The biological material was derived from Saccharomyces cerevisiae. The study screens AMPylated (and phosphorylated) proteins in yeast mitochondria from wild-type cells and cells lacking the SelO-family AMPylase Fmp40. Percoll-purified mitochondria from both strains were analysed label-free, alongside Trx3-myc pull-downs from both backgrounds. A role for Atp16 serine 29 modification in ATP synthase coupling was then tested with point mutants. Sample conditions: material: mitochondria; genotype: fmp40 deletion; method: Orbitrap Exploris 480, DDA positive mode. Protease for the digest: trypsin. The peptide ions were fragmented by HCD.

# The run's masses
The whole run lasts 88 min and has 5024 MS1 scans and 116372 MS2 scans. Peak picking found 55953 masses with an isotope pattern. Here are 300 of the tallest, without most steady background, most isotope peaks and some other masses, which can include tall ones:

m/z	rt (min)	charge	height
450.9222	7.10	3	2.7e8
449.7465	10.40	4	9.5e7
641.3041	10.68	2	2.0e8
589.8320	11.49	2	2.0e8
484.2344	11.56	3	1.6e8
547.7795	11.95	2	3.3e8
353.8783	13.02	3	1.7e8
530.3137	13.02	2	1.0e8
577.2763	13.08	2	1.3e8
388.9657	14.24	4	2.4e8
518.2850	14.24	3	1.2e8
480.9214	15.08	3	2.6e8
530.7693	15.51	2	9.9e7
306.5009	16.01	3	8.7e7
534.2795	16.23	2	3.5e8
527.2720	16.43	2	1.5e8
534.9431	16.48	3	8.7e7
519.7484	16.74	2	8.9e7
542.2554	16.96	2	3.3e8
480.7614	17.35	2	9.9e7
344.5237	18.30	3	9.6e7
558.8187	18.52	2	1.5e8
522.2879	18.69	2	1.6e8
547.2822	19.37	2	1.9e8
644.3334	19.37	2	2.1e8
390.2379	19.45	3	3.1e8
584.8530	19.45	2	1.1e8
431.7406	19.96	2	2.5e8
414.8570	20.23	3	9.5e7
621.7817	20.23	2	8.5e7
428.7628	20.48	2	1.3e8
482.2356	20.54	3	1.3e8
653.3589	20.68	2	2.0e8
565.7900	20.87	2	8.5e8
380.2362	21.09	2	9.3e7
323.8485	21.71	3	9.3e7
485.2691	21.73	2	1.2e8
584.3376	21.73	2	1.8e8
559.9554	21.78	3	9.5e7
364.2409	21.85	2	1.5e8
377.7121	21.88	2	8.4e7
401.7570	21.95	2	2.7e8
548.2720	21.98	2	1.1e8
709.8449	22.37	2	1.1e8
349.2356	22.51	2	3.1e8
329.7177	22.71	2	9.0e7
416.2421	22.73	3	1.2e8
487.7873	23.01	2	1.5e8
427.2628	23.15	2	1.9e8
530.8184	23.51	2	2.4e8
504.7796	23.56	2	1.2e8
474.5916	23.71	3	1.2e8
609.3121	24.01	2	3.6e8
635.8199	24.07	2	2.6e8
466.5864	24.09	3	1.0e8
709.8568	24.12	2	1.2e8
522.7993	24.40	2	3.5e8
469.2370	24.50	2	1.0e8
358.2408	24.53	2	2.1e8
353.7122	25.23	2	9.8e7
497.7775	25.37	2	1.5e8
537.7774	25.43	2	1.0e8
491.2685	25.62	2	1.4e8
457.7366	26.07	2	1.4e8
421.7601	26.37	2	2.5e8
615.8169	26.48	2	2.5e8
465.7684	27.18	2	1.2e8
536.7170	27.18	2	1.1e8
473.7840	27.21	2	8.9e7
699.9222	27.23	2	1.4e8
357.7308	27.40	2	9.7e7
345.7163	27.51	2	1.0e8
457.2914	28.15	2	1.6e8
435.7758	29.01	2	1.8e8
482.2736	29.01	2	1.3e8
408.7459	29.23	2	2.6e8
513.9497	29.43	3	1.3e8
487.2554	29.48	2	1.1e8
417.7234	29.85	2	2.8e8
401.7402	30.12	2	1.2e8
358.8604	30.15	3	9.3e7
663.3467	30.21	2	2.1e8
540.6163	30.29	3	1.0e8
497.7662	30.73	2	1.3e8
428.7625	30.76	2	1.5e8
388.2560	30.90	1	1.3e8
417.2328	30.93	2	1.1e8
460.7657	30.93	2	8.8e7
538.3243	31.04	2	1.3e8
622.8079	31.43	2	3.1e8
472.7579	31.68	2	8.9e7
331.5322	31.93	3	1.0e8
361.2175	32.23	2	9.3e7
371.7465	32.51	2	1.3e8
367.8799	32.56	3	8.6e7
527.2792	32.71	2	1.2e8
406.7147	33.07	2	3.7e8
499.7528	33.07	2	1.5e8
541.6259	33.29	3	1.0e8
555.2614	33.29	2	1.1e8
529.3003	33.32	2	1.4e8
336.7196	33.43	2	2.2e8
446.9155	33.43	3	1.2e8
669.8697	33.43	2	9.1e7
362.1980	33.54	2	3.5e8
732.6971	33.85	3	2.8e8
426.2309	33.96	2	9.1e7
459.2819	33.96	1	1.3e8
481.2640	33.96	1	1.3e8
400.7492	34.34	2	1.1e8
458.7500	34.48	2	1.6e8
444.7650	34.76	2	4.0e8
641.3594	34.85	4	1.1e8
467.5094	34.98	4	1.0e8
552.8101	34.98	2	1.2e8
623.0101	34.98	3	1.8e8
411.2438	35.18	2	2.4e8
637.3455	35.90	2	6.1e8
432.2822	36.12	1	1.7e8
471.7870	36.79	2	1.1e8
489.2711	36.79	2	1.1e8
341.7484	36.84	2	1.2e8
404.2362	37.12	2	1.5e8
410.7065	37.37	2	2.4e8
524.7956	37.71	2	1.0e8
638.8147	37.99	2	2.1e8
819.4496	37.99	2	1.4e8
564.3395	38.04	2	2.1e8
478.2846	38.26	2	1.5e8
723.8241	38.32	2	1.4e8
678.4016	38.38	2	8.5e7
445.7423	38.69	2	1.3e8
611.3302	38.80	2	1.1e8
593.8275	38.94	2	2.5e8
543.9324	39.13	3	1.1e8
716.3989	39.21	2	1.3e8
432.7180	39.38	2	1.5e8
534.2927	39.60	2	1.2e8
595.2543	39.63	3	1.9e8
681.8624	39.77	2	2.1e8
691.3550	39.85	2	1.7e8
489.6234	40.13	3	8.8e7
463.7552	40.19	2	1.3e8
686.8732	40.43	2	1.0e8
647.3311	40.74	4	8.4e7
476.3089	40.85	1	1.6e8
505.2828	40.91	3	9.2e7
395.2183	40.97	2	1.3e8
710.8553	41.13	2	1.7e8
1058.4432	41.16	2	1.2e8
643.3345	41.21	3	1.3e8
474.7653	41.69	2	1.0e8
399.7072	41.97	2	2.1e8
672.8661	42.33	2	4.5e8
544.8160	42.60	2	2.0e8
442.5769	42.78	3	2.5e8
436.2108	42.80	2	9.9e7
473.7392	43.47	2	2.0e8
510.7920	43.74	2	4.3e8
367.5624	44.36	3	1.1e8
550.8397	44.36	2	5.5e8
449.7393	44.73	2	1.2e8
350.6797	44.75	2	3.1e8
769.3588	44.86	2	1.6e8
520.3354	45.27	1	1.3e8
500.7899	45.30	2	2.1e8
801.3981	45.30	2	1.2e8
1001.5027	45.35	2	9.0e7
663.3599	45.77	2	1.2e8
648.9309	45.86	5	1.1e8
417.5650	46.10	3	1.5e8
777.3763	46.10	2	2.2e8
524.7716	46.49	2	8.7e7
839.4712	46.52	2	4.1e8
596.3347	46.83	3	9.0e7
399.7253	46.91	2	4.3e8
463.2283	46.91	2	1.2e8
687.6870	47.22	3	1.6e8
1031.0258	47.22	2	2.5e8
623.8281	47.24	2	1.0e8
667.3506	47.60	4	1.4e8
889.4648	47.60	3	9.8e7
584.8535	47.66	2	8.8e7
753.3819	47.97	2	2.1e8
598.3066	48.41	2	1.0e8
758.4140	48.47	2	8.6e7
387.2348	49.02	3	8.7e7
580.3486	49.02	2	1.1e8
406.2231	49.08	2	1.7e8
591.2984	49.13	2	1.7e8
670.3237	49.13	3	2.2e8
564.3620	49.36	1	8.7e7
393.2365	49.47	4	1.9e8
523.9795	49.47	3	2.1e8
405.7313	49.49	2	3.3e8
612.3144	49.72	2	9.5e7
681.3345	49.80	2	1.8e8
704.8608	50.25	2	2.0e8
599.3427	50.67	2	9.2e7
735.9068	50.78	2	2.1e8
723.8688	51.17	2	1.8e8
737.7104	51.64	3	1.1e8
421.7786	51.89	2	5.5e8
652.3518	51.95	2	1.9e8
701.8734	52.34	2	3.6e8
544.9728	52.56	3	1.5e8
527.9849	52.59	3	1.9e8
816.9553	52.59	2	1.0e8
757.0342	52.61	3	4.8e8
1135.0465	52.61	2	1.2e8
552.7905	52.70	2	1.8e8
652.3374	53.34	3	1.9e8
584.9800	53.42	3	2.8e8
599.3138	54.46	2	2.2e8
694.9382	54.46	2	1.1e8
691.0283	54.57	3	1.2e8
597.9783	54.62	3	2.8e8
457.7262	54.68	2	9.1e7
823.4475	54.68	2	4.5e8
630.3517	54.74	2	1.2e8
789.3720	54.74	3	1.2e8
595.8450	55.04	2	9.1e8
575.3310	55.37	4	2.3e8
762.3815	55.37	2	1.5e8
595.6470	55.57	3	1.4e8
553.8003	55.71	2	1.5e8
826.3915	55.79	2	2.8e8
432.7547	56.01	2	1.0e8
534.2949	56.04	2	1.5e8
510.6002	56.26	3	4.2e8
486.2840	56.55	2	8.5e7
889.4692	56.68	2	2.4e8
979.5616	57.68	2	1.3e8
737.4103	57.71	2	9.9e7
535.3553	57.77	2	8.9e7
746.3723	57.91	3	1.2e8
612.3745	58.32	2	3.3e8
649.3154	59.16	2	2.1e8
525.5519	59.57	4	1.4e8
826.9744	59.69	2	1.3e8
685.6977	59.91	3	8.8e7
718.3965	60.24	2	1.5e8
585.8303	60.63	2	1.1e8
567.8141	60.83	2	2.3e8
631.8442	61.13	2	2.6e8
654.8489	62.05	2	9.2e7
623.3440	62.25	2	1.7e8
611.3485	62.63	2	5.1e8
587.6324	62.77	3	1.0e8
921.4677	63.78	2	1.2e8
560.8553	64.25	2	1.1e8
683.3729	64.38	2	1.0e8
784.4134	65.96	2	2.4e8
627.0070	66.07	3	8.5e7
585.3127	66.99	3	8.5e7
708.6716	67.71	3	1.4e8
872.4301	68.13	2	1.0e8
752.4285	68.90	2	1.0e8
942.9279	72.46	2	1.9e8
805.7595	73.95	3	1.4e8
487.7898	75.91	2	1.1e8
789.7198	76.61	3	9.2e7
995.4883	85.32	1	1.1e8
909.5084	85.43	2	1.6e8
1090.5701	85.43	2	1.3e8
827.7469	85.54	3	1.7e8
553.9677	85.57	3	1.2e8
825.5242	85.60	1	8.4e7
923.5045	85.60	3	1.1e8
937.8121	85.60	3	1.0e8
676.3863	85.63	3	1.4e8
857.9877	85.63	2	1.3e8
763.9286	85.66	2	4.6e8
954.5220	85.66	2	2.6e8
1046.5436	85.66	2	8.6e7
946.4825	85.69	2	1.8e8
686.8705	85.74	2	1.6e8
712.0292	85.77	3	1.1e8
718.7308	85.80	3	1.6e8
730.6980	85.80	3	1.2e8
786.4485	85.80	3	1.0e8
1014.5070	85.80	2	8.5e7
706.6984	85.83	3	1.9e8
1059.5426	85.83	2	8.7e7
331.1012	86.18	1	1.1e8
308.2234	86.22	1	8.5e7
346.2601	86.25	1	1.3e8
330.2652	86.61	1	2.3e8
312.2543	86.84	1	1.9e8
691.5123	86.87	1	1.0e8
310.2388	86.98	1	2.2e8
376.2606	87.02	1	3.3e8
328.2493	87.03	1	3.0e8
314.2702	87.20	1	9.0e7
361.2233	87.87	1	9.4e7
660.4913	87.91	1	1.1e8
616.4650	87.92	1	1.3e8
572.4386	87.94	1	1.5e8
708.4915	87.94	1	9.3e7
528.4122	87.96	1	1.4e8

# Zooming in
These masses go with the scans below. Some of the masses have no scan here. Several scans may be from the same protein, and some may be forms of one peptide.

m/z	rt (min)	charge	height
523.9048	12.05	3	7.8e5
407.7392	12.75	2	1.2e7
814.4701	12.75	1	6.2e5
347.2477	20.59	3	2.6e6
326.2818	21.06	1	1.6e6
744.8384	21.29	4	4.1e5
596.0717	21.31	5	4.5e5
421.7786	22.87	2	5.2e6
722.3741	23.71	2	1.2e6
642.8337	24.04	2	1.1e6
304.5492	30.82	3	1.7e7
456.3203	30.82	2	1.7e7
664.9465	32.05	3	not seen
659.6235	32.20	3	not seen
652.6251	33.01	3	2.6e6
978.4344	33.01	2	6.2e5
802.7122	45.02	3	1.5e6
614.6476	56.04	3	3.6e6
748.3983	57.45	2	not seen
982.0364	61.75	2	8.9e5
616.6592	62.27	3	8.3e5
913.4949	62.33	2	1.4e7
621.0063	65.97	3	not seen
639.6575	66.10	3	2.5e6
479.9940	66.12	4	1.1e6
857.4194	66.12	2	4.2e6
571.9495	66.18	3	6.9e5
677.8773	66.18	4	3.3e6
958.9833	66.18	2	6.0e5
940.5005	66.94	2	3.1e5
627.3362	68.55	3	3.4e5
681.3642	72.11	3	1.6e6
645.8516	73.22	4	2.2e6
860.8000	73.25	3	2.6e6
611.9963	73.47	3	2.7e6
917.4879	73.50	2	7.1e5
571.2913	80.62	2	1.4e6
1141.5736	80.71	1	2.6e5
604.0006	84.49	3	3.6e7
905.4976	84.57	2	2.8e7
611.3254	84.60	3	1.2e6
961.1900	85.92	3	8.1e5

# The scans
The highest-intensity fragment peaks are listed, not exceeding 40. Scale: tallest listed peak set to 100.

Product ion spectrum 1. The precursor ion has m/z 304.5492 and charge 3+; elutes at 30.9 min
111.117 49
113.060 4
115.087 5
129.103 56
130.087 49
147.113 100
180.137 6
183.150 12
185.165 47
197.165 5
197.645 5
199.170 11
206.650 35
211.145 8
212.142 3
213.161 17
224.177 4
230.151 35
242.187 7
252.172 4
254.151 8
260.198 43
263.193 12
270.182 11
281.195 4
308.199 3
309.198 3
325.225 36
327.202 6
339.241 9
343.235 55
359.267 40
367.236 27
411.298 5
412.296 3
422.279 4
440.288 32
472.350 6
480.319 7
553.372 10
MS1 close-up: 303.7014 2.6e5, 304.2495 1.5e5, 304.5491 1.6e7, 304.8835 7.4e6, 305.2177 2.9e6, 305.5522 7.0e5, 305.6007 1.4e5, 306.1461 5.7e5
Marked peaks:
mz,ion
147.113,y1
129.103,y1-H2O
343.235,b3
130.087,y1-NH3
185.165,internal-IV-CO
260.198,y2
359.267,y3
325.225,b3-H2O
230.151,b2
440.288,b4
213.161,internal-IV
183.150,internal-LP-CO
553.372,b5
339.241,internal-KLP
211.145,internal-LP
242.187,y2-H2O
472.350,y4
180.137,y3²⁺
422.279,b4-H2O
212.142,b2-H2O
412.296,a4
Assignment: TKLPIVIK
Confidence: almost certain, 99%
Source protein: L-lactate dehydrogenase (cytochrome) (CYB2, P00175)

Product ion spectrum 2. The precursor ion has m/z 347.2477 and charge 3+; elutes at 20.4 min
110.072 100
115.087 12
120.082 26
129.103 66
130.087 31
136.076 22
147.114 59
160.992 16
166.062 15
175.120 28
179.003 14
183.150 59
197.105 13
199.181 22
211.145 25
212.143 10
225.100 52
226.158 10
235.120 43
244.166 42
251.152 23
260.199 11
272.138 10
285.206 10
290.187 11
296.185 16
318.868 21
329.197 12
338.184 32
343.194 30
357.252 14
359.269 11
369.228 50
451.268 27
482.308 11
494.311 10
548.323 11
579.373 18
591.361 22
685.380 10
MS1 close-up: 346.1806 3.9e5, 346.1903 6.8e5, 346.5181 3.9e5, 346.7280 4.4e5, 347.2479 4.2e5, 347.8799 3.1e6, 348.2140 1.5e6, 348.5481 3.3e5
Compared with scan 1, this peptide measures about 128.10 Da heavier. Recurring here: scan 1's y1, y2 and y3.
Marked peaks:
mz,ion
129.103,y1-H2O
147.114,y1
130.087,y1-NH3
260.199,y2
359.269,y3
212.143,b2-H2O
285.206,y5²⁺
Assignment: KTKLPIVIK
Confidence: highly likely, 90%
Source protein: L-lactate dehydrogenase (cytochrome) (CYB2, P00175)
Likely also present: SHLIPHLPK/3 at m/z 347.88, with b2 225.100, y2 244.166, b3 338.184, y3 357.252, b4 451.268, y4 494.311, b5 548.323, y5 591.361, b6 685.380

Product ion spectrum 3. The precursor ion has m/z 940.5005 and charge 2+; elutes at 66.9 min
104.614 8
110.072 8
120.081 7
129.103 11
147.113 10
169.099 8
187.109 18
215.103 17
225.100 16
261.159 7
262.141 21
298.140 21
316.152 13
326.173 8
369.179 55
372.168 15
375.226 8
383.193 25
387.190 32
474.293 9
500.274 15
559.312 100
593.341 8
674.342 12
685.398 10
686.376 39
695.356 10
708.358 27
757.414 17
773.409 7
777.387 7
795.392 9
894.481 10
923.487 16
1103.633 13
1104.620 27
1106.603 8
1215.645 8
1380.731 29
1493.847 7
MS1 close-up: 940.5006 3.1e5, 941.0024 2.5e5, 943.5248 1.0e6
Marked peaks:
mz,ion
369.179,b4-H2O
686.376,y6
387.190,b4
1380.731,y12
1104.620,y10
383.193,internal-APN(+0.98)V
262.141,y2
298.140,b3-H2O
187.109,a2
215.103,b2
757.414,y7
500.274,b5
316.152,b3
129.103,y1-H2O
147.113,y1
894.481,y8
474.293,y4
110.072,immonium H
375.226,y3
1215.645,y11-H2O
169.099,internal-AP
120.081,immonium F
Assignment: DVTAIFEPLHAPN(+0.98)VIDK
Confidence: almost certain, 98%
Source protein: L-lactate dehydrogenase (cytochrome) (CYB2, P00175)

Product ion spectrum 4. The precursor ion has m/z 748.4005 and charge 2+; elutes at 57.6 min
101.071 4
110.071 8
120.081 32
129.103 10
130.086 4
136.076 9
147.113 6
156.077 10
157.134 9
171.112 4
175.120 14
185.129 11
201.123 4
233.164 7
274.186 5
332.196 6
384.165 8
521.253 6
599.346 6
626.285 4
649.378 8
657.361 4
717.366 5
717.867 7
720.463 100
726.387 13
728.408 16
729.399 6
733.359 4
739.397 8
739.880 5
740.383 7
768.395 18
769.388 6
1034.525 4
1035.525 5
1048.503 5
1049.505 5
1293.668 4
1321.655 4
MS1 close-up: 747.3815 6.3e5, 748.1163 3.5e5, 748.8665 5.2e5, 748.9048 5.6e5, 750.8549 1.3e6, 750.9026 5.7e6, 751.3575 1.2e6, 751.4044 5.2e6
Marked peaks:
mz,ion
120.081,immonium F
768.395,b7
728.408,y7
175.120,y1
185.129,b2
157.134,a2
739.397,prec-H2O²⁺
740.383,prec-NH3²⁺+i
332.196,b3
1049.505,y10-NH3+i
739.880,prec-NH3²⁺
1048.503,y10-NH3
657.361,y6
1293.668,y12-H2O
1321.655,b13
101.071,immonium Q
Assignment: ALFVTVDAPSLGQR with a sodium ion in place of a proton (+21.982 Da) (unlocalised)
Confidence: about even, 40%
Competing matches: anything else, about even, 60%
Source protein: L-lactate dehydrogenase (cytochrome) (CYB2, P00175), if the peptide is right

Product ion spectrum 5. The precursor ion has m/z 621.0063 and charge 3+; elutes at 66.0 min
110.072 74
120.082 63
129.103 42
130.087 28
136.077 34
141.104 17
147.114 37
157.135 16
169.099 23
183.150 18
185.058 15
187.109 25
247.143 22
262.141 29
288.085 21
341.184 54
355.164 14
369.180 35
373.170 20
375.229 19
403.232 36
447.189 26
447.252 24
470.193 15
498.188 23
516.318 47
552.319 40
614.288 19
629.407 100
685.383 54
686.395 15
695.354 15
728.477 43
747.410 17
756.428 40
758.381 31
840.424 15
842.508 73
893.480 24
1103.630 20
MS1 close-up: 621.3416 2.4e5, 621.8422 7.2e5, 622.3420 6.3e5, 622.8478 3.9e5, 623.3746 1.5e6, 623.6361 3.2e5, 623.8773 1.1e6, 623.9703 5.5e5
Against scan 3, this peptide measures about 18.99 Da lighter. The peaks in common include scan 3's y1, y2 and y3.
Marked peaks:
mz,ion
110.072,immonium H
120.082,immonium F
685.383,y6
129.103,y1-H2O
552.319,y10²⁺
756.428,y7
147.114,y1
369.180,b4-H2O
758.381,b7
262.141,y2
130.087,y1-NH3
187.109,a2
447.252,y8²⁺
893.480,y8
169.099,internal-AP
1103.630,y10
375.229,y3
141.104,internal-AP-CO
Assignment: DVTAIFE(-18.01)PLHAPNVIDK
Confidence: about even, 50%
Competing matches: D(-18.01)VTAIFEPLHAPNVIDK, less likely, 20%; DVT(-18.01)AIFEPLHAPNVIDK, less likely, 15%; anything else, less likely, 15%
The peaks do not settle the modification site.
Source protein: L-lactate dehydrogenase (cytochrome) (CYB2, P00175)

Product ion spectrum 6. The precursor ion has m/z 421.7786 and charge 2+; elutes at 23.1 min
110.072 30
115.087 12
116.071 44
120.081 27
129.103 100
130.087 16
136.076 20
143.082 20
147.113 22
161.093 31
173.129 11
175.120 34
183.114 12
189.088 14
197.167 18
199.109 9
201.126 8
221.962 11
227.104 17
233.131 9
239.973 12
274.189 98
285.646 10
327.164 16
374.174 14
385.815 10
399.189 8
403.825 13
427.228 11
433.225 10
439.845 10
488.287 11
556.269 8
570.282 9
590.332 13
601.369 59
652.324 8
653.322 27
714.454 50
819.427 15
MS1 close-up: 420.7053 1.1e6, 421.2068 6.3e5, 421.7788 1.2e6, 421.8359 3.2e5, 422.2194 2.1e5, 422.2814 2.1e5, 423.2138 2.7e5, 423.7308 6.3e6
Marked peaks:
mz,ion
274.189,y2
601.369,y5
714.454,y6
175.120,y1
488.287,y4
Assignment: KILVDVR
Confidence: more likely than not, 80%
Competing matches: KLLVDVR, less likely, 15%
These differ only by I and L, which have the same mass.
Source protein: L-lactate dehydrogenase (cytochrome) (CYB2, P00175) (or a close relative)

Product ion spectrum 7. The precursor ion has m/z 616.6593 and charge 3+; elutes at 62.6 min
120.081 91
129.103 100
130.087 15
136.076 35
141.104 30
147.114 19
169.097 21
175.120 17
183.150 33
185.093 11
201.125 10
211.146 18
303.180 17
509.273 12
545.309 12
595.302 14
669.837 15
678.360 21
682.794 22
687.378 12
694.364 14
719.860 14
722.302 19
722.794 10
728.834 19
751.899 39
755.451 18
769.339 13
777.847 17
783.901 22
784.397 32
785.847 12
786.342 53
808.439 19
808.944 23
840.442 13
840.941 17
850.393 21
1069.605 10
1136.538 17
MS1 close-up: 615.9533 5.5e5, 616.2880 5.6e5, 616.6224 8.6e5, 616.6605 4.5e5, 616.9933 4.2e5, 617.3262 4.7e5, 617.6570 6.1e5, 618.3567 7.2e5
Marked peaks:
mz,ion
751.899,y13-CH4SO²⁺
784.397,y13²⁺+i
141.104,a2
808.944,y14-CH4SO²⁺+i
783.901,y13²⁺
169.097,b2
808.439,y14-CH4SO²⁺
755.451,y6
303.180,y2
1136.538,y9-H2O
840.941,y14²⁺+i
175.120,y1
669.837,y11²⁺
840.442,y14²⁺
545.309,y4
Assignment: APIEVLAETM(+15.99)PILEQR with a sodium ion in place of a proton (+21.982 Da) (unlocalised)
Confidence: about even, 40%
Competing matches: anything else, about even, 60%
Source protein: L-lactate dehydrogenase (cytochrome) (CYB2, P00175), if the peptide is right

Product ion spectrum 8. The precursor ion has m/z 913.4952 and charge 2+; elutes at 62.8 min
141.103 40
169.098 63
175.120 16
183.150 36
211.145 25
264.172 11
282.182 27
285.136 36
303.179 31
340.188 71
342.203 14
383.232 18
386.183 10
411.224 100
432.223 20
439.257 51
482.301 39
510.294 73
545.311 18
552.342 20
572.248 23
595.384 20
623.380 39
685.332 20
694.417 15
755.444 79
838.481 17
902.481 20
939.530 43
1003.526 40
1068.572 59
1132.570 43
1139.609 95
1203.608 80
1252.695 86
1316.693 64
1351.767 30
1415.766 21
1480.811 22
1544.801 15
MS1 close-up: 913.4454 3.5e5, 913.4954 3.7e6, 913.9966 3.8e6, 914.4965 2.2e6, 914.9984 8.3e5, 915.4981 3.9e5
Marked peaks:
mz,ion
411.224,b4
1139.609,y10-CH4SO
1252.695,y11-CH4SO
1203.608,y10
755.444,y6
510.294,b5
340.188,internal-PIE
1316.693,y11
169.098,b2
1068.572,y9-CH4SO
439.257,internal-PIEV
939.530,y8-CH4SO
1132.570,y9
1003.526,y8
141.103,a2
482.301,a5
623.380,b6
183.150,internal-PI-CO
303.179,y2
1351.767,y12-CH4SO
282.182,b3
211.145,internal-PI
1480.811,y13-CH4SO
1415.766,y12
902.481,y7
432.223,y3
552.342,internal-PIEVL
595.384,a6
383.232,a4
545.311,y4
838.481,y7-CH4SO
175.120,y1
694.417,b7
1544.801,y13
342.203,internal-IEV
264.172,b3-H2O
Assignment: APIEVLAETM(+15.99)PILEQR
Confidence: almost certain, 99%
Source protein: L-lactate dehydrogenase (cytochrome) (CYB2, P00175)

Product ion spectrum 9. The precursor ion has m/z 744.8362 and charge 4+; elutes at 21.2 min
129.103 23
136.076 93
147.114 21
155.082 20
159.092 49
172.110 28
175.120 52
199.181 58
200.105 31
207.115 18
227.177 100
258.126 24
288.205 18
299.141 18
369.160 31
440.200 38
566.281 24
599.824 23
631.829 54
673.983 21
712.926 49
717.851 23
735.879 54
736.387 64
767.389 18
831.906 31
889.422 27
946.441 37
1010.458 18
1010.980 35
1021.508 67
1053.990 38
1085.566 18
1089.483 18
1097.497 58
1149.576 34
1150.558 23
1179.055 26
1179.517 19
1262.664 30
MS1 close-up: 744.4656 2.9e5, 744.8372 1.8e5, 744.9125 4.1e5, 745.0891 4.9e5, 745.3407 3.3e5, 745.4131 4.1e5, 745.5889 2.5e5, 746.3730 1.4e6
Marked peaks:
mz,ion
136.076,immonium Y
1097.497,y19²⁺
175.120,y1
159.092,immonium W
440.200,b4-NH3
1053.990,y18²⁺
946.441,y15²⁺
831.906,y13²⁺
200.105,b2
369.160,b3-NH3
172.110,a2
889.422,y14²⁺
1179.055,y20²⁺
258.126,internal-AW
717.851,y11²⁺
673.983,y17³⁺
1010.458,y17²⁺
767.389,y12²⁺
Assignment: QAWAYYSSGANDEVTHRENHNAYHR
Confidence: highly likely, 90%
Source protein: L-lactate dehydrogenase (cytochrome) (CYB2, P00175)

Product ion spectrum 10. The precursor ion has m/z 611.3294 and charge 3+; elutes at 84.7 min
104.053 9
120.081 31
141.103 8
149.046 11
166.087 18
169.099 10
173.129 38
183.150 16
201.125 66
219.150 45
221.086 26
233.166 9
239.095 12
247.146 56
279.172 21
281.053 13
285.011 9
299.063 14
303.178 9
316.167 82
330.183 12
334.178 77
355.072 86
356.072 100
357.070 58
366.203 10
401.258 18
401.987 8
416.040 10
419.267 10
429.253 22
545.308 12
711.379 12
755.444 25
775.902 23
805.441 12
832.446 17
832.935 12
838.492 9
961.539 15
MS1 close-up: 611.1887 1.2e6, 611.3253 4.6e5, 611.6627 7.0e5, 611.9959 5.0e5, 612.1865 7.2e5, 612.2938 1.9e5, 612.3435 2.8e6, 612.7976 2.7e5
Marked peaks:
mz,ion
755.444,y6
775.902,y13²⁺
832.446,y14²⁺
711.379,y12²⁺
545.308,y4
169.099,b2
303.178,y2
104.053,immonium M
141.103,a2
Assignment: APIEVLAETMPILEQR with a sodium ion in place of a proton (+21.982 Da) (unlocalised)
Confidence: about even, 40%
Competing matches: anything else, about even, 60%
Source protein: L-lactate dehydrogenase (cytochrome) (CYB2, P00175), if the peptide is right

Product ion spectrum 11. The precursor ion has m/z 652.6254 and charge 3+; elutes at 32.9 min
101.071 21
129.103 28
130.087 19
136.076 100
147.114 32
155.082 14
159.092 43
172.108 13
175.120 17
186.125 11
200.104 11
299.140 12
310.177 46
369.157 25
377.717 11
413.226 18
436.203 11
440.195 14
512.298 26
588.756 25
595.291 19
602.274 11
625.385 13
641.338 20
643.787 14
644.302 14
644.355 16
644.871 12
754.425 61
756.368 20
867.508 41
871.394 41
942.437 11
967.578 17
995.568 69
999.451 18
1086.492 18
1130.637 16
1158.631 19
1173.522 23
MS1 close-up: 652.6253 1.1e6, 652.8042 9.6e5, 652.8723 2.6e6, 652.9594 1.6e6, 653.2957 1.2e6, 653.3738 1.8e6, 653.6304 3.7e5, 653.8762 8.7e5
Compared with scan 9, the neutral mass is about 1020.46 Da lighter. The peaks in common include that scan's b2 and y1. Moved by the same mass, divided by the ion's charge: scan 9's y15²⁺ to 436.203 (y7²⁺ here).
Marked peaks:
mz,ion
136.076,immonium Y
159.092,immonium W
871.394,y7
512.298,y4
369.157,b3-NH3
1173.522,y11
101.071,a1
756.368,y6
641.338,y5
999.451,y9
1086.492,y10
413.226,y3
175.120,y1
440.195,b4-NH3
172.108,a2
602.274,b5-H2O
200.104,b2
942.437,y8
436.203,y7²⁺
Assignment: QAWAYYSSGAN(+0.98)DEVTHR
Confidence: almost certain, 99%
Source protein: L-lactate dehydrogenase (cytochrome) (CYB2, P00175)

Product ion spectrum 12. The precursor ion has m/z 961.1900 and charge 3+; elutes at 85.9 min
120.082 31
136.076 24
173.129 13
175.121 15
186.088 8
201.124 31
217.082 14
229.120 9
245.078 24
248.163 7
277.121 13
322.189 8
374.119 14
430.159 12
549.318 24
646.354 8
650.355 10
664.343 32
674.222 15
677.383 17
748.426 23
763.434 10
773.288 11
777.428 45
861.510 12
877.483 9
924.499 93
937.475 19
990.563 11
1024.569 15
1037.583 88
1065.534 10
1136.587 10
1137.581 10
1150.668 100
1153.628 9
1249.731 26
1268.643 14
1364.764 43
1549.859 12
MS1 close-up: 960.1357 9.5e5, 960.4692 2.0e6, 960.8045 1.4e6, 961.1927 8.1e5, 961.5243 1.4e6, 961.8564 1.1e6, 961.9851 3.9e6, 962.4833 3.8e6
Marked peaks:
mz,ion
120.082,immonium F
201.124,b2
136.076,immonium Y
748.426,y7
677.383,y6
1024.569,y9
173.129,a2
861.510,y8
1137.581,y10-NH3+i
650.355,internal-PPLDNI
1136.587,y10-NH3
1153.628,y10
248.163,y2
Assignment: SLLPPLDNIINLYDFEYLASQTLTK
Confidence: highly likely, 90%
Source protein: L-lactate dehydrogenase (cytochrome) (CYB2, P00175)

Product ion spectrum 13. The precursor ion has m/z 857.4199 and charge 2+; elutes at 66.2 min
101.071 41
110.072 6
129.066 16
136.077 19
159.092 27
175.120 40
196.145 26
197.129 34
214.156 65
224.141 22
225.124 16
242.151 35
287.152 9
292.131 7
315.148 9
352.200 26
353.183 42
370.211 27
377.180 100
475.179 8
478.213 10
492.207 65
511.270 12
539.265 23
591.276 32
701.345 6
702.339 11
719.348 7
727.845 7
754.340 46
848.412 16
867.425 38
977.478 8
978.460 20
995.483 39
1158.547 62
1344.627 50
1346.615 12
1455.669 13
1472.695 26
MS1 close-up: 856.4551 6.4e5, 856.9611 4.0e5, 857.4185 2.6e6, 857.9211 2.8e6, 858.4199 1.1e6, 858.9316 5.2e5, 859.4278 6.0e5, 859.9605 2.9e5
Marked peaks:
mz,ion
377.180,y3
214.156,a2
492.207,y4
1158.547,y9
1344.627,y10
754.340,y6
353.183,b3-NH3
101.071,a1
175.120,y1
995.483,y8
867.425,y7
242.151,b2
591.276,y5
370.211,b3
159.092,immonium W
1472.695,y11
352.200,b3-H2O
539.265,b4-NH3
224.141,b2-H2O
978.460,y8-NH3
136.077,immonium Y
848.412,prec-H2O²⁺
225.124,b2-NH3
1455.669,y11-NH3
478.213,internal-QWY
315.148,internal-QW
287.152,internal-QW-CO
475.179,y4-NH3
977.478,y8-H2O
292.131,internal-YQ
719.348,b5
727.845,y11-H2O²⁺
701.345,b5-H2O
Assignment: QIQWYQLYVN(+0.98)SDR
Confidence: almost certain, 99%
Source protein: L-lactate dehydrogenase (cytochrome) (CYB2, P00175)

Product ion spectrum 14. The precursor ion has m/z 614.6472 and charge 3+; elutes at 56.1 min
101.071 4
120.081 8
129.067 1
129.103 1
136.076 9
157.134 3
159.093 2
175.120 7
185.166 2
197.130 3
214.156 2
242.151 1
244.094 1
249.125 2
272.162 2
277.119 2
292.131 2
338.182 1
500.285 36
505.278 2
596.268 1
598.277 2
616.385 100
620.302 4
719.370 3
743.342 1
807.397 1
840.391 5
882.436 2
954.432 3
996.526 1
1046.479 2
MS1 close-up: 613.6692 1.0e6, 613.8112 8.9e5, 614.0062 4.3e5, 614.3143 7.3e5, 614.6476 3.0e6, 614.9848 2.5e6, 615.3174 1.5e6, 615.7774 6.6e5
Relative to scan 13, the neutral mass is about 128.09 Da heavier. The peaks in common include scan 13's b2. Shifted by that mass: scan 13's y3 to 505.278 (y4 here), y4 to 620.302 (y5 here), y5 to 719.370 (y6 here), y6 to 882.436 (y7 here).
Marked peaks:
mz,ion
136.076,immonium Y
620.302,y5
101.071,a1
719.370,y6
214.156,a2
882.436,y7
505.278,y4
159.093,immonium W
129.103,y1-H2O
242.151,b2
Assignment: QIQWYQLYVN(+0.98)SDRK
Confidence: highly likely, 90%
Source protein: L-lactate dehydrogenase (cytochrome) (CYB2, P00175)

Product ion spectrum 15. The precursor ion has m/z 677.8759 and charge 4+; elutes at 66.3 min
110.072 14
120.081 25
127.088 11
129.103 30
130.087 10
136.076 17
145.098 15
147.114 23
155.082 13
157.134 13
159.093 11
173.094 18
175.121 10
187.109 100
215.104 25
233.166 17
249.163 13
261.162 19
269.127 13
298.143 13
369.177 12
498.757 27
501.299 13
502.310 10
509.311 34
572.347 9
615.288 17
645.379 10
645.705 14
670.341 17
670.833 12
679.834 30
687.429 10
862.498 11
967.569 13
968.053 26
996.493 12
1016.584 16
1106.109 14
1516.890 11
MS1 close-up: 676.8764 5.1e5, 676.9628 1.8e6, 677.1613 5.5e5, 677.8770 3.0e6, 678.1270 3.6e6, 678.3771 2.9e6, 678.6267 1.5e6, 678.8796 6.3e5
Marked peaks:
mz,ion
187.109,a2
129.103,y1-H2O
120.081,immonium F
215.104,b2
147.114,y1
136.076,immonium Y
110.072,immonium H
501.299,y4
298.143,b3-H2O
369.177,b4-H2O
130.087,y1-NH3
572.347,y5
Assignment: DVTAIFEPLHAPNVIDKYIAPEKK
Confidence: about even, 60%
Competing matches: anything else, about even, 40%
Source protein: L-lactate dehydrogenase (cytochrome) (CYB2, P00175), if the peptide is right

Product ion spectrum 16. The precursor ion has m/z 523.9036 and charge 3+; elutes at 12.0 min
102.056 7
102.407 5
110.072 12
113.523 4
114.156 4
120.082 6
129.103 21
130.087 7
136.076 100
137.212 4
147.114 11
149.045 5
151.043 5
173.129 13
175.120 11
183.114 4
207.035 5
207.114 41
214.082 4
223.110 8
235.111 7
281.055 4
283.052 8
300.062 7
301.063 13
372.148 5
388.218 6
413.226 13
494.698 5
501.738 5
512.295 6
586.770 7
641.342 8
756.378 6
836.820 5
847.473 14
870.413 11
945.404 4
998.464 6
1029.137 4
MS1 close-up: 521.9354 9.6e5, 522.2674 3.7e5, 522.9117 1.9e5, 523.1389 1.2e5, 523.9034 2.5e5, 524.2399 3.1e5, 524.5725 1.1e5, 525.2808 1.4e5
Relative to scan 11, the neutral mass is about 386.17 Da lighter. Recurring here: that scan's y1, y3, y4, y5 and y6.
Marked peaks:
mz,ion
136.076,immonium Y
207.114,y3²⁺
413.226,y3
110.072,immonium H
175.120,y1
870.413,y7
641.342,y5
102.056,immonium E
586.770,y11²⁺
235.111,b2
512.295,y4
998.464,y9
756.378,y6
Assignment: AYYSSGANDEVTHR
Confidence: almost certain, 99%
Source protein: L-lactate dehydrogenase (cytochrome) (CYB2, P00175)

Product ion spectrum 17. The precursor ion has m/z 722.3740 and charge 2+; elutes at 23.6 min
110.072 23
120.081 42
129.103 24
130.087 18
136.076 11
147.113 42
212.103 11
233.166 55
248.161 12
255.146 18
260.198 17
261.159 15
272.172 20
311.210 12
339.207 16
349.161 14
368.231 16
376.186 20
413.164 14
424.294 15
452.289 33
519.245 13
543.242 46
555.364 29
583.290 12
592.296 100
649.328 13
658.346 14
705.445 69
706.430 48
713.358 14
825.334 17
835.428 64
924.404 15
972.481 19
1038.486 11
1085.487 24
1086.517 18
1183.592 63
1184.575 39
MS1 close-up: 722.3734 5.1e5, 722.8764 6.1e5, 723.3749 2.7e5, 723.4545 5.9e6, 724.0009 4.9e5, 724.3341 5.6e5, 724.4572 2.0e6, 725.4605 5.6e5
Marked peaks:
mz,ion
592.296,y11²⁺
835.428,y8
1183.592,y11
233.166,a2
543.242,b10²⁺
147.113,y1
120.081,immonium F
1085.487,b10
129.103,y1-H2O
110.072,immonium H
972.481,y9
130.087,y1-NH3
1086.517,y10
260.198,y2
261.159,b2
349.161,internal-PNH
713.358,prec-H2O²⁺
649.328,b12²⁺
583.290,y11-H2O²⁺
212.103,internal-PN
Assignment: FLPNHPGGQDVIK and a sodium ion in place of a proton (+21.982 Da), position not fixed by the fragments
Confidence: highly likely, 90%
Source protein: L-lactate dehydrogenase (cytochrome) (CYB2, P00175)

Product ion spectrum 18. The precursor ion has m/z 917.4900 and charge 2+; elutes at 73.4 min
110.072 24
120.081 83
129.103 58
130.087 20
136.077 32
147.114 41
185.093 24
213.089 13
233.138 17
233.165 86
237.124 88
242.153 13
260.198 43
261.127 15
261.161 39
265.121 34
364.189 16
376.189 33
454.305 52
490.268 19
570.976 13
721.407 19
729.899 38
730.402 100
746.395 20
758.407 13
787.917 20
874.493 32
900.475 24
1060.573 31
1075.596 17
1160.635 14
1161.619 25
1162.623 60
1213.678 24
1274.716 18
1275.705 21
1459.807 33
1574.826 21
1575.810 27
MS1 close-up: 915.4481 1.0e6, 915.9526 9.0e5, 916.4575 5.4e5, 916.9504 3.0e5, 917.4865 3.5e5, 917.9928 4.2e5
Marked peaks:
mz,ion
233.165,a2
120.081,immonium F
129.103,y1-H2O
260.198,y2
147.114,y1
261.161,b2
729.899,y12²⁺
376.189,b3
874.493,y7
1060.573,y8
1161.619,y9
746.395,y6
130.087,y1-NH3
1274.716,y10
Assignment: FIDPSLTWKDIEELK
Confidence: almost certain, 99%
Source protein: L-lactate dehydrogenase (cytochrome) (CYB2, P00175)

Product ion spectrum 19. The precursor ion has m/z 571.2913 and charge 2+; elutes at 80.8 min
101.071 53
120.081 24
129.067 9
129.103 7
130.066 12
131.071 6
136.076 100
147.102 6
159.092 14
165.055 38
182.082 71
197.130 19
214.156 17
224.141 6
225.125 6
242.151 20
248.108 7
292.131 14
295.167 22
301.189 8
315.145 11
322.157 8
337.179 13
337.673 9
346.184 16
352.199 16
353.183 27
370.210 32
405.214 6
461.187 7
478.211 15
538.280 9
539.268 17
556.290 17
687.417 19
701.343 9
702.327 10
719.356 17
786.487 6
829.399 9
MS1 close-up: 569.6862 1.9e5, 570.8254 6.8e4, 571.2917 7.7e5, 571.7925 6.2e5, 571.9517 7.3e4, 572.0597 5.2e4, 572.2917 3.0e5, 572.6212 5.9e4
Compared with scan 13, this peptide measures about 572.26 Da lighter. The peaks in common include scan 13's b2, b3 and b5. Moved by the same mass: that scan's y6 to 182.082 (y1 here), y7 to 295.167 (y2 here).
Marked peaks:
mz,ion
136.076,immonium Y
182.082,y1
101.071,a1
370.210,b3
353.183,b3-NH3
295.167,y2
242.151,b2
539.268,b4-NH3
556.290,b4
719.356,b5
214.156,a2
352.199,b3-H2O
478.211,internal-QWY
159.092,immonium W
292.131,internal-YQ
315.145,internal-QW
702.327,b5-NH3
538.280,b4-H2O
701.343,b5-H2O
829.399,b6-H2O
225.125,b2-NH3
224.141,b2-H2O
405.214,y3-H2O
Assignment: QIQWYQLY
Confidence: almost certain, 99%
Source protein: L-lactate dehydrogenase (cytochrome) (CYB2, P00175)

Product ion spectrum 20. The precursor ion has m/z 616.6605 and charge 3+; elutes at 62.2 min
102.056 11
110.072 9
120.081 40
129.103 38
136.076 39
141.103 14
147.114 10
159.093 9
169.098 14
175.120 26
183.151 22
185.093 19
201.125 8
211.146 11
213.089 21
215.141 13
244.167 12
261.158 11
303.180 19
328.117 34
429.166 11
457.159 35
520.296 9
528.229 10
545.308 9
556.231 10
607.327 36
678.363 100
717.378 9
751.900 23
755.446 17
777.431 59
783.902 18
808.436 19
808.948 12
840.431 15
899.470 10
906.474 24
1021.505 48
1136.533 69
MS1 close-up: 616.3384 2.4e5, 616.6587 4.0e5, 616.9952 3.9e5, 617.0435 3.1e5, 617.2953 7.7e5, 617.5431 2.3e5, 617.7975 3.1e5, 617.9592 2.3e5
Marked peaks:
mz,ion
175.120,y1
751.900,y13-CH4SO²⁺
303.180,y2
783.902,y13²⁺
755.446,y6
169.098,b2
141.103,a2
102.056,immonium E
545.308,y4
Assignment: APIEVLAETM(+15.99)PILEQR, carrying a sodium ion in place of a proton (+21.982 Da) at an undetermined site
Confidence: about even, 40%
Competing matches: anything else, about even, 60%
Source protein: L-lactate dehydrogenase (cytochrome) (CYB2, P00175), if the peptide is right

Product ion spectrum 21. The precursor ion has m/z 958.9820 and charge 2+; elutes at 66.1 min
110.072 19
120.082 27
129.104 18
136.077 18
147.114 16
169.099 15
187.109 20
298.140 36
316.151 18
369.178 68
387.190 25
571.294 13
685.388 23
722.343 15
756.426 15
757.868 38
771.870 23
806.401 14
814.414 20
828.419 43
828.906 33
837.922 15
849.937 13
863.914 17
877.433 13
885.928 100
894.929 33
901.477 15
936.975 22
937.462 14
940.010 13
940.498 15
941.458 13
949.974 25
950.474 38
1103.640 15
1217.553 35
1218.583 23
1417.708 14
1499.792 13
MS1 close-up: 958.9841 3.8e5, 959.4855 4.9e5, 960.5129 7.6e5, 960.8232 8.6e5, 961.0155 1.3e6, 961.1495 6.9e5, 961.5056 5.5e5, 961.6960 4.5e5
Relative to scan 3, the neutral mass is about 36.96 Da heavier. Recurring here: scan 3's b3, b4 and y1. Moved by the same mass: that scan's y12 to 1417.708.
Marked peaks:
mz,ion
885.928,b16²⁺
369.178,b4-H2O
828.419,b15²⁺
950.474,prec-NH3²⁺
298.140,b3-H2O
120.082,immonium F
387.190,b4
949.974,prec-H2O²⁺
685.388,y6
771.870,b14²⁺
187.109,a2
110.072,immonium H
129.104,y1-H2O
316.151,b3
147.114,y1
1103.640,y10
901.477,y16²⁺
169.099,internal-AP
756.426,y7
722.343,b13²⁺
1417.708,y12
877.433,b16-NH3²⁺
Assignment: DVTAIFEPLHAPNVIDK and a potassium ion in place of a proton (+37.956 Da), position not fixed by the fragments
Confidence: highly likely, 90%
Source protein: L-lactate dehydrogenase (cytochrome) (CYB2, P00175)

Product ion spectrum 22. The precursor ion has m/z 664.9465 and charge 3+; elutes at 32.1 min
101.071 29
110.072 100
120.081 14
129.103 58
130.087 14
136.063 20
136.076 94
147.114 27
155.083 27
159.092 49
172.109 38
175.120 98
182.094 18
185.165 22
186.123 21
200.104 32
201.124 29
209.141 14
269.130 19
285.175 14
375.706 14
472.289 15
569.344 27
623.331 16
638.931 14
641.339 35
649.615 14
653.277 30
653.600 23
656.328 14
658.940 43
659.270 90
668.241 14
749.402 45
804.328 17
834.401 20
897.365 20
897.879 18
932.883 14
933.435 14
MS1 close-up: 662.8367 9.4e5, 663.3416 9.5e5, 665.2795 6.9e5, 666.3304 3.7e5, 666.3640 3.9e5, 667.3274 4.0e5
Marked peaks:
mz,ion
110.072,immonium H
175.120,y1
136.076,immonium Y
659.270,prec-NH3³⁺
159.092,immonium W
658.940,prec-H2O³⁺
172.109,a2
641.339,y5
200.104,b2
101.071,a1
201.124,internal-VT
897.365,y15²⁺
182.094,b2-H2O
804.328,y14²⁺
623.331,y5-H2O
932.883,y16²⁺
Assignment: QAWAYYSSGANDEVTHR, carrying a calcium ion in place of two protons (+37.947 Da) at an undetermined site
Confidence: about even, 40%
Competing matches: anything else, about even, 60%
Source protein: L-lactate dehydrogenase (cytochrome) (CYB2, P00175), if the peptide is right

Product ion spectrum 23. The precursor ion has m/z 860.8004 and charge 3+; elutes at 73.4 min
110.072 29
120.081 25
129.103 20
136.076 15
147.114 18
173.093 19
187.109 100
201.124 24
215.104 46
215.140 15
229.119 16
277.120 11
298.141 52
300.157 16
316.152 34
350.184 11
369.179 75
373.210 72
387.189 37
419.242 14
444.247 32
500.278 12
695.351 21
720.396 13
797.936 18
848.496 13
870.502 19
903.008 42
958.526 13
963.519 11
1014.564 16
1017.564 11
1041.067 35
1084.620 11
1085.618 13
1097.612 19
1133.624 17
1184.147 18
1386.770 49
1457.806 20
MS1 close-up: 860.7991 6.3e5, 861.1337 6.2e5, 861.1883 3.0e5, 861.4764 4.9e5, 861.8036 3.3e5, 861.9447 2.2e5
Relative to scan 21, the neutral mass is about 663.43 Da heavier. Recurring here: that scan's b3, b4 and y1.
Marked peaks:
mz,ion
187.109,y3²⁺
369.179,b4-H2O
373.210,y3
298.141,b3-H2O
1386.770,y12
215.104,b2
903.008,y16²⁺
387.189,b4
1041.067,y18²⁺
316.152,b3
444.247,y4
110.072,immonium H
120.081,immonium F
201.124,internal-VT
129.103,y1-H2O
1457.806,y13
1097.612,y19²⁺
173.093,internal-TA
797.936,y14²⁺
147.114,y1
229.119,internal-ID
136.076,immonium Y
419.242,internal-PLHA
720.396,y6
958.526,y17-H2O²⁺
848.496,y7
500.278,b5
963.519,y8
277.120,internal-FE
Assignment: DVTAIFEPLHAPNVIDKYIAPEK
Confidence: almost certain, 99%
Source protein: L-lactate dehydrogenase (cytochrome) (CYB2, P00175)

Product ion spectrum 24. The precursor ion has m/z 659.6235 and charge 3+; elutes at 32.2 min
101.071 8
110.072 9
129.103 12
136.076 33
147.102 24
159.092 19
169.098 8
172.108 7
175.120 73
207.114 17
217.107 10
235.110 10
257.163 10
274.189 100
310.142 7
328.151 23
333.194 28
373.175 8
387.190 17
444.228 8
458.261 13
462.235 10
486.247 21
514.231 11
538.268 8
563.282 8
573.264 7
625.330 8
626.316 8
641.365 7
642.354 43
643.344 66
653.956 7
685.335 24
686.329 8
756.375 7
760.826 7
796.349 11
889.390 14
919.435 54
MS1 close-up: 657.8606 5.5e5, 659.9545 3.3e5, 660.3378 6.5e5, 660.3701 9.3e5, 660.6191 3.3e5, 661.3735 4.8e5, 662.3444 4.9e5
Marked peaks:
mz,ion
175.120,y1
136.076,immonium Y
159.092,immonium W
207.114,y3²⁺
889.390,y15²⁺
796.349,y14²⁺
110.072,immonium H
101.071,a1
172.108,a2
760.826,y13²⁺
653.956,prec-NH3³⁺
Assignment: QAWAYYSSGANDEVTHR with a sodium ion in place of a proton (+21.982 Da) (unlocalised)
Confidence: about even, 40%
Competing matches: anything else, about even, 60%
Source protein: L-lactate dehydrogenase (cytochrome) (CYB2, P00175), if the peptide is right

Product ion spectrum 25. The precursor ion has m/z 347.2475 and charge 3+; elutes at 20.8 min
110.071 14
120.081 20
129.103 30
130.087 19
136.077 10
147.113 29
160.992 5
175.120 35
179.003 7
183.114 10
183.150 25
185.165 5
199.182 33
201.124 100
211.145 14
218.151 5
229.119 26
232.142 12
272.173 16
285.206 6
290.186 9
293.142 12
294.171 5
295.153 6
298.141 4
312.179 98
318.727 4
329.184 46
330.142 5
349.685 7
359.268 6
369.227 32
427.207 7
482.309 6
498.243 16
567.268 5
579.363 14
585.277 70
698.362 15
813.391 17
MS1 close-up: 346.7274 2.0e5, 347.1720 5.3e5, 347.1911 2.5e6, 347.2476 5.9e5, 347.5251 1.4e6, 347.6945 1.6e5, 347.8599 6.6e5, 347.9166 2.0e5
The same precursor as scan 2 and at about the same time. Shared peaks include scan 2's y1, y3 and y5²⁺.
Marked peaks:
mz,ion
129.103,y1-H2O
147.113,y1
130.087,y1-NH3
359.268,y3
285.206,y5²⁺
Assignment: KTKLPIVIK
Confidence: highly likely, 90%
Source protein: L-lactate dehydrogenase (cytochrome) (CYB2, P00175)
Likely also present: IIDLSADHR/3 at m/z 347.19, with y1 175.120, y2 312.179, y3 427.207, y4 498.243, y5 585.277, y6 698.362

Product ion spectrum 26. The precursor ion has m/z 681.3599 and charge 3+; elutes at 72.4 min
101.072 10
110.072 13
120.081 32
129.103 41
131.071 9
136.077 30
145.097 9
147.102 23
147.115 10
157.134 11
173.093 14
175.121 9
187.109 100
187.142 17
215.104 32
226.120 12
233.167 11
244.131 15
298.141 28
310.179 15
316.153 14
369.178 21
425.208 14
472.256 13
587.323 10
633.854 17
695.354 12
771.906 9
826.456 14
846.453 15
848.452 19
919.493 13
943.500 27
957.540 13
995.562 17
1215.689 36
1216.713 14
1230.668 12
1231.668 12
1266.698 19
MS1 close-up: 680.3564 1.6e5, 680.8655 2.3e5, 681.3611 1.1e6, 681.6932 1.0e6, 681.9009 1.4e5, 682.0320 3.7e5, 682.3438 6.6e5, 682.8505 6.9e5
Relative to scan 23, the neutral mass is about 538.32 Da lighter. Shared peaks include scan 23's b2 and b3. Moved by the same mass, divided by the ion's charge: scan 23's y7 to 310.179 (y2 here), y8 to 425.208 (y3 here), y12 to 848.452 (y7 here), y13 to 919.493 (y8 here), y16²⁺ to 633.854 (y11²⁺ here).
Marked peaks:
mz,ion
187.109,a2
215.104,b2
120.081,immonium F
136.077,immonium Y
298.141,b3-H2O
369.178,b4-H2O
1266.698,y11
848.452,y7
633.854,y11²⁺
310.179,y2
244.131,internal-DK
173.093,internal-TA
425.208,y3
316.153,b3
110.072,immonium H
919.493,y8
145.097,internal-TA-CO
771.906,y13²⁺
Assignment: DVTAIFEPLHAPNVIDKY
Confidence: highly likely, 90%
Source protein: L-lactate dehydrogenase (cytochrome) (CYB2, P00175)

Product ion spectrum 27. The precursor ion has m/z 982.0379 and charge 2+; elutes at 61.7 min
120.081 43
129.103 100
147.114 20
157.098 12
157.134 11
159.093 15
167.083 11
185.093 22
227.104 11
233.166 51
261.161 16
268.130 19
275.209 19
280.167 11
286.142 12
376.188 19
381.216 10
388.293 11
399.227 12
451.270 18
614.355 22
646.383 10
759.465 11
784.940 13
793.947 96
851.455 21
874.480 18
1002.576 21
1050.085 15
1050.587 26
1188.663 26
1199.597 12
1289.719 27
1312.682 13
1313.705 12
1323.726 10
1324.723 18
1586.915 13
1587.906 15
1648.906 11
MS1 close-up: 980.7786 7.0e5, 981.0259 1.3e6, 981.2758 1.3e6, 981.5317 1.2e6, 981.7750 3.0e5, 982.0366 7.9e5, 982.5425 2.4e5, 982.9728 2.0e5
Marked peaks:
mz,ion
129.103,y1-H2O
793.947,y13²⁺
233.166,a2
120.081,immonium F
1289.719,y10
1188.663,y9
185.093,internal-PS
1002.576,y8
851.455,y14²⁺
147.114,y1
275.209,y2
376.188,b3
261.161,b2
159.093,immonium W
784.940,y13-H2O²⁺
157.098,internal-PS-CO
399.227,internal-PSLT
167.083,internal-PS-H2O
388.293,y3
759.465,y6
646.383,y5
Assignment: FIDPSLTWKDIEELKK as its M+1 isotope
Confidence: almost certain, 99%
Source protein: L-lactate dehydrogenase (cytochrome) (CYB2, P00175)

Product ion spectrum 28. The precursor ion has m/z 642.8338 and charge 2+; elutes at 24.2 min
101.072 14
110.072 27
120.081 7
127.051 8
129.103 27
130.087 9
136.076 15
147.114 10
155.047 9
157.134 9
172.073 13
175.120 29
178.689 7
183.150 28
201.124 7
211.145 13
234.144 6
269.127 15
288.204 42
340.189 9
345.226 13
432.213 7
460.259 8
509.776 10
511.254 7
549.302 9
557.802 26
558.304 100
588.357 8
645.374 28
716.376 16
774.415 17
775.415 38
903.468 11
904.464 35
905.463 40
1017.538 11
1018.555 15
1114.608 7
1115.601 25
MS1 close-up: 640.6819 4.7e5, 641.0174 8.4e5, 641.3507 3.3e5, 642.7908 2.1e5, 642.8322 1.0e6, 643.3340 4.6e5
Marked peaks:
mz,ion
175.120,y1
774.415,y7
269.127,b3
345.226,y3
172.073,b2
903.468,y8
155.047,b2-NH3
460.259,y4
588.357,y5
511.254,b5
Assignment: GNPLEGEKDVAR
Confidence: almost certain, 98%
Source protein: L-lactate dehydrogenase (cytochrome) (CYB2, P00175)

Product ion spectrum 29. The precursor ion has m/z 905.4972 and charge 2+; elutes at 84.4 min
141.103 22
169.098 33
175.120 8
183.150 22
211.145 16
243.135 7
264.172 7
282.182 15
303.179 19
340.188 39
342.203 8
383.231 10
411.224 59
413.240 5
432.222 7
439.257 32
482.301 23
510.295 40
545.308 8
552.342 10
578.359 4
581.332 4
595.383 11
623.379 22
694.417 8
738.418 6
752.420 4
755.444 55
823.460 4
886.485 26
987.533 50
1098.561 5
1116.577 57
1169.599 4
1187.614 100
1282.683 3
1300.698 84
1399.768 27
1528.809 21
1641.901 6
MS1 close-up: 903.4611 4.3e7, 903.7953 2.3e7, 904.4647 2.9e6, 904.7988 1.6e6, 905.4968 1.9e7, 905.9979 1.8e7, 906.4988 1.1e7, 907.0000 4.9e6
Compared with scan 8, this peptide measures about 16.00 Da lighter. Shared peaks include that scan's b5, b6, b7, y1, y2, y3, y4 and y6. Moved by the same mass: scan 8's y7 to 886.485, y8 to 987.533, y9 to 1116.577, y10 to 1187.614, y11 to 1300.698.
Marked peaks:
mz,ion
1187.614,y10
1300.698,y11
411.224,b4
1116.577,y9
755.444,y6
987.533,y8
510.295,b5
340.188,internal-PIE
169.098,b2
439.257,internal-PIEV
1399.768,y12
886.485,y7
482.301,a5
623.379,b6
141.103,a2
183.150,internal-PI-CO
1528.809,y13
303.179,y2
211.145,internal-PI
282.182,b3
595.383,a6
552.342,internal-PIEVL
383.231,a4
175.120,y1
545.308,y4
694.417,b7
342.203,internal-IEV
432.222,y3
264.172,b3-H2O
243.135,internal-IE
738.418,y6-NH3
1641.901,y14
413.240,internal-EVLA
1098.561,y9-H2O
823.460,b8
581.332,internal-PILEQ
1169.599,y10-H2O
1282.683,y11-H2O
Assignment: APIEVLAETMPILEQR
Confidence: almost certain, 99%
Source protein: L-lactate dehydrogenase (cytochrome) (CYB2, P00175)

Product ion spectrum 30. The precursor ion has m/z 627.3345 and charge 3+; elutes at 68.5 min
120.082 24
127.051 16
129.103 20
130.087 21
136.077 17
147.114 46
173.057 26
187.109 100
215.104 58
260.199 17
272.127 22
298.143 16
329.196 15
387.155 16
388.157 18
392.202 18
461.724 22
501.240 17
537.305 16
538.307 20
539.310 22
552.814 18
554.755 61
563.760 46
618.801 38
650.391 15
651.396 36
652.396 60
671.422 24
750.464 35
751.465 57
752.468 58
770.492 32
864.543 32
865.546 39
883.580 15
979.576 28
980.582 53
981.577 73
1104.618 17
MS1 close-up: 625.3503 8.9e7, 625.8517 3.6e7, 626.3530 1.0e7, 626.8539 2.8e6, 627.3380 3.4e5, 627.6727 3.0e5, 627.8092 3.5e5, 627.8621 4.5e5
Marked peaks:
mz,ion
187.109,a2
215.104,b2
147.114,y1
120.082,immonium F
130.087,y1-NH3
129.103,y1-H2O
552.814,y10²⁺
1104.618,y10
298.143,b3-H2O
Assignment: DVTAIFEPLHAPN(+0.98)VIDK
Confidence: less likely, 35%
Competing matches: anything else, more likely than not, 65%
Source protein: L-lactate dehydrogenase (cytochrome) (CYB2, P00175), if the peptide is right

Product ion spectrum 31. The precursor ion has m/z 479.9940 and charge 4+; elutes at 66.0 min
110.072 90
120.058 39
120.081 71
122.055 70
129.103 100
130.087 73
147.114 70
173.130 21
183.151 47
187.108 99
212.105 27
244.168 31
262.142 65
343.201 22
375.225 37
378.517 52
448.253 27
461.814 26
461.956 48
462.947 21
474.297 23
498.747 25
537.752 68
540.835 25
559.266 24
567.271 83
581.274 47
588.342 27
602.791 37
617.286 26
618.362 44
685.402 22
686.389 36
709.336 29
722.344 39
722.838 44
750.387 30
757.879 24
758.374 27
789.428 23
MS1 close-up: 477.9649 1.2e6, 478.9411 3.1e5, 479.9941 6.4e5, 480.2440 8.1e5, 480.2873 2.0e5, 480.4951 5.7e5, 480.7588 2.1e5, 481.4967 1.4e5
The same neutral mass as scan 21, in a different charge state and at about the same time. A modification may sit on another residue here, which would move the fragments between the two sites. The peaks in common include that scan's b13²⁺, y1 and y6.
Marked peaks:
mz,ion
129.103,y1-H2O
187.108,a2
110.072,immonium H
130.087,y1-NH3
120.081,immonium F
147.114,y1
262.142,y2
581.274,b10²⁺
722.344,b13²⁺
375.225,y3
709.336,y12²⁺
588.342,y5
474.297,y4
343.201,y6²⁺
685.402,y6
Assignment: DVTAIFEPLHAPNVIDK with a calcium ion in place of two protons (+37.947 Da); the site is not settled
Confidence: highly likely, 90%
Source protein: L-lactate dehydrogenase (cytochrome) (CYB2, P00175)

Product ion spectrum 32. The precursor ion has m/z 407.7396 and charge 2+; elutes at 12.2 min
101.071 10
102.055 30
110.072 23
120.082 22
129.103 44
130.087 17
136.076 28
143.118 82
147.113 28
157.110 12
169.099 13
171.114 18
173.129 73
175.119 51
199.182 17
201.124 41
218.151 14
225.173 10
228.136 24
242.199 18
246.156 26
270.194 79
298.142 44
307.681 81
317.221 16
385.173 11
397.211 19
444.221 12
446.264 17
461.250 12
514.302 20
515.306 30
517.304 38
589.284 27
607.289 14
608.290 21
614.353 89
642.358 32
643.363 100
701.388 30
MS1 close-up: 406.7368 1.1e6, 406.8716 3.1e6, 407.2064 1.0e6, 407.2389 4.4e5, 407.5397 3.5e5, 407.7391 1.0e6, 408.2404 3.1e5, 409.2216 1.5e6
Marked peaks:
mz,ion
614.353,y6
307.681,y6²⁺
173.129,a2
298.142,internal-PAE
129.103,y1-H2O
201.124,b2
517.304,y5
102.055,immonium E
701.388,y7
147.113,y1
397.211,internal-PAEV
446.264,y4
130.087,y1-NH3
317.221,y3
218.151,y2
385.173,internal-SPAE
Assignment: ISPAEVAK
Confidence: almost certain, 99%
Source protein: L-lactate dehydrogenase (cytochrome) (CYB2, P00175)

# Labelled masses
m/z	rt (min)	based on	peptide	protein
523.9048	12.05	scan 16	AYYSSGANDEVTHR	CYB2
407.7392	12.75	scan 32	ISPAEVAK	CYB2
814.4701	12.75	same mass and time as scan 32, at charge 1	ISPAEVAK	CYB2
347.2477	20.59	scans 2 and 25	KTKLPIVIK	CYB2
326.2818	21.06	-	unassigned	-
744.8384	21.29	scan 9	QAWAYYSSGANDEVTHRENHNAYHR	CYB2
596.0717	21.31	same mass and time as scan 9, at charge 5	QAWAYYSSGANDEVTHRENHNAYHR	CYB2
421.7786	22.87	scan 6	KILVDVR (I or L uncertain)	CYB2 (or a close relative)
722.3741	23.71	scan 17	FLPNHPGGQDVIK with a sodium ion in place of a proton (+21.982 Da) (unlocalised)	CYB2
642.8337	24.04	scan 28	GNPLEGEKDVAR	CYB2
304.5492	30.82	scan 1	TKLPIVIK	CYB2
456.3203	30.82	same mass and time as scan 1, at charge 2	TKLPIVIK	CYB2
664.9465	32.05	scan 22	QAWAYYSSGANDEVTHR with a calcium ion in place of two protons (+37.947 Da); the site is not settled (only a guess)	CYB2, if the peptide is right
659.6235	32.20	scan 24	QAWAYYSSGANDEVTHR, carrying a sodium ion in place of a proton (+21.982 Da) at an undetermined site (only a guess)	CYB2, if the peptide is right
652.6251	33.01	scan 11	QAWAYYSSGAN(+0.98)DEVTHR	CYB2
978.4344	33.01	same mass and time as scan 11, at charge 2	QAWAYYSSGAN(+0.98)DEVTHR	CYB2
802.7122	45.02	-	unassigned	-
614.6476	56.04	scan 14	QIQWYQLYVN(+0.98)SDRK	CYB2
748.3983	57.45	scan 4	ALFVTVDAPSLGQR and a sodium ion in place of a proton (+21.982 Da), position not fixed by the fragments (only a guess)	CYB2, if the peptide is right
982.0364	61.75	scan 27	FIDPSLTWKDIEELKK as its M+1 isotope	CYB2
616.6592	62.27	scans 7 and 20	APIEVLAETM(+15.99)PILEQR plus a sodium ion in place of a proton (+21.982 Da), site not determined (only a guess)	CYB2, if the peptide is right
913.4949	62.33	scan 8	APIEVLAETM(+15.99)PILEQR	CYB2
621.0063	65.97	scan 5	DVTAIFE(-18.01)PLHAPNVIDK (site uncertain)	CYB2
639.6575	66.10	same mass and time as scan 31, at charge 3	DVTAIFEPLHAPNVIDK and a calcium ion in place of two protons (+37.947 Da), position not fixed by the fragments	CYB2
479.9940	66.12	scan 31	DVTAIFEPLHAPNVIDK plus a calcium ion in place of two protons (+37.947 Da), site not determined	CYB2
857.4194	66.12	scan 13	QIQWYQLYVN(+0.98)SDR	CYB2
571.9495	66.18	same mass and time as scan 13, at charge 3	QIQWYQLYVN(+0.98)SDR	CYB2
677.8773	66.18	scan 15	DVTAIFEPLHAPNVIDKYIAPEKK (uncertain)	CYB2, if the peptide is right
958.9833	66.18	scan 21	DVTAIFEPLHAPNVIDK with a potassium ion in place of a proton (+37.956 Da) (unlocalised)	CYB2
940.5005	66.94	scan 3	DVTAIFEPLHAPN(+0.98)VIDK	CYB2
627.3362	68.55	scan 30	DVTAIFEPLHAPN(+0.98)VIDK (only a guess)	CYB2, if the peptide is right
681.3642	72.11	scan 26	DVTAIFEPLHAPNVIDKY	CYB2
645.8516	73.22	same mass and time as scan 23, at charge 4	DVTAIFEPLHAPNVIDKYIAPEK	CYB2
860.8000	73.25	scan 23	DVTAIFEPLHAPNVIDKYIAPEK	CYB2
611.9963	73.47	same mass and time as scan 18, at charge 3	FIDPSLTWKDIEELK	CYB2
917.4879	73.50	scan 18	FIDPSLTWKDIEELK	CYB2
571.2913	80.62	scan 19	QIQWYQLY	CYB2
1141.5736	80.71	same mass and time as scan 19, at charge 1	QIQWYQLY	CYB2
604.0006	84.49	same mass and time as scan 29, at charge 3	APIEVLAETMPILEQR	CYB2
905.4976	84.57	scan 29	APIEVLAETMPILEQR	CYB2
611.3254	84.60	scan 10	APIEVLAETMPILEQR with a sodium ion in place of a proton (+21.982 Da) (unlocalised) (only a guess)	CYB2, if the peptide is right
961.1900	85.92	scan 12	SLLPPLDNIINLYDFEYLASQTLTK	CYB2

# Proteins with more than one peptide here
- Scans 1, 2, 3, 5, 6, 8, 9, 11, 12, 13, 14, 16, 17, 18, 19, 21, 23, 25, 26, 27, 28, 29, 31 and 32: 19 peptides of L-lactate dehydrogenase (cytochrome) (CYB2, P00175). These scans cover residues 91-98, 119-131, 137-159, 194-243, 249-255, 283-294, 327-340, 405-429 and 463-478 of its 591 residues. 1 of the peptides could also come from a close relative. Scans 4, 7, 10, 15, 20, 22, 24 and 30 may belong here too.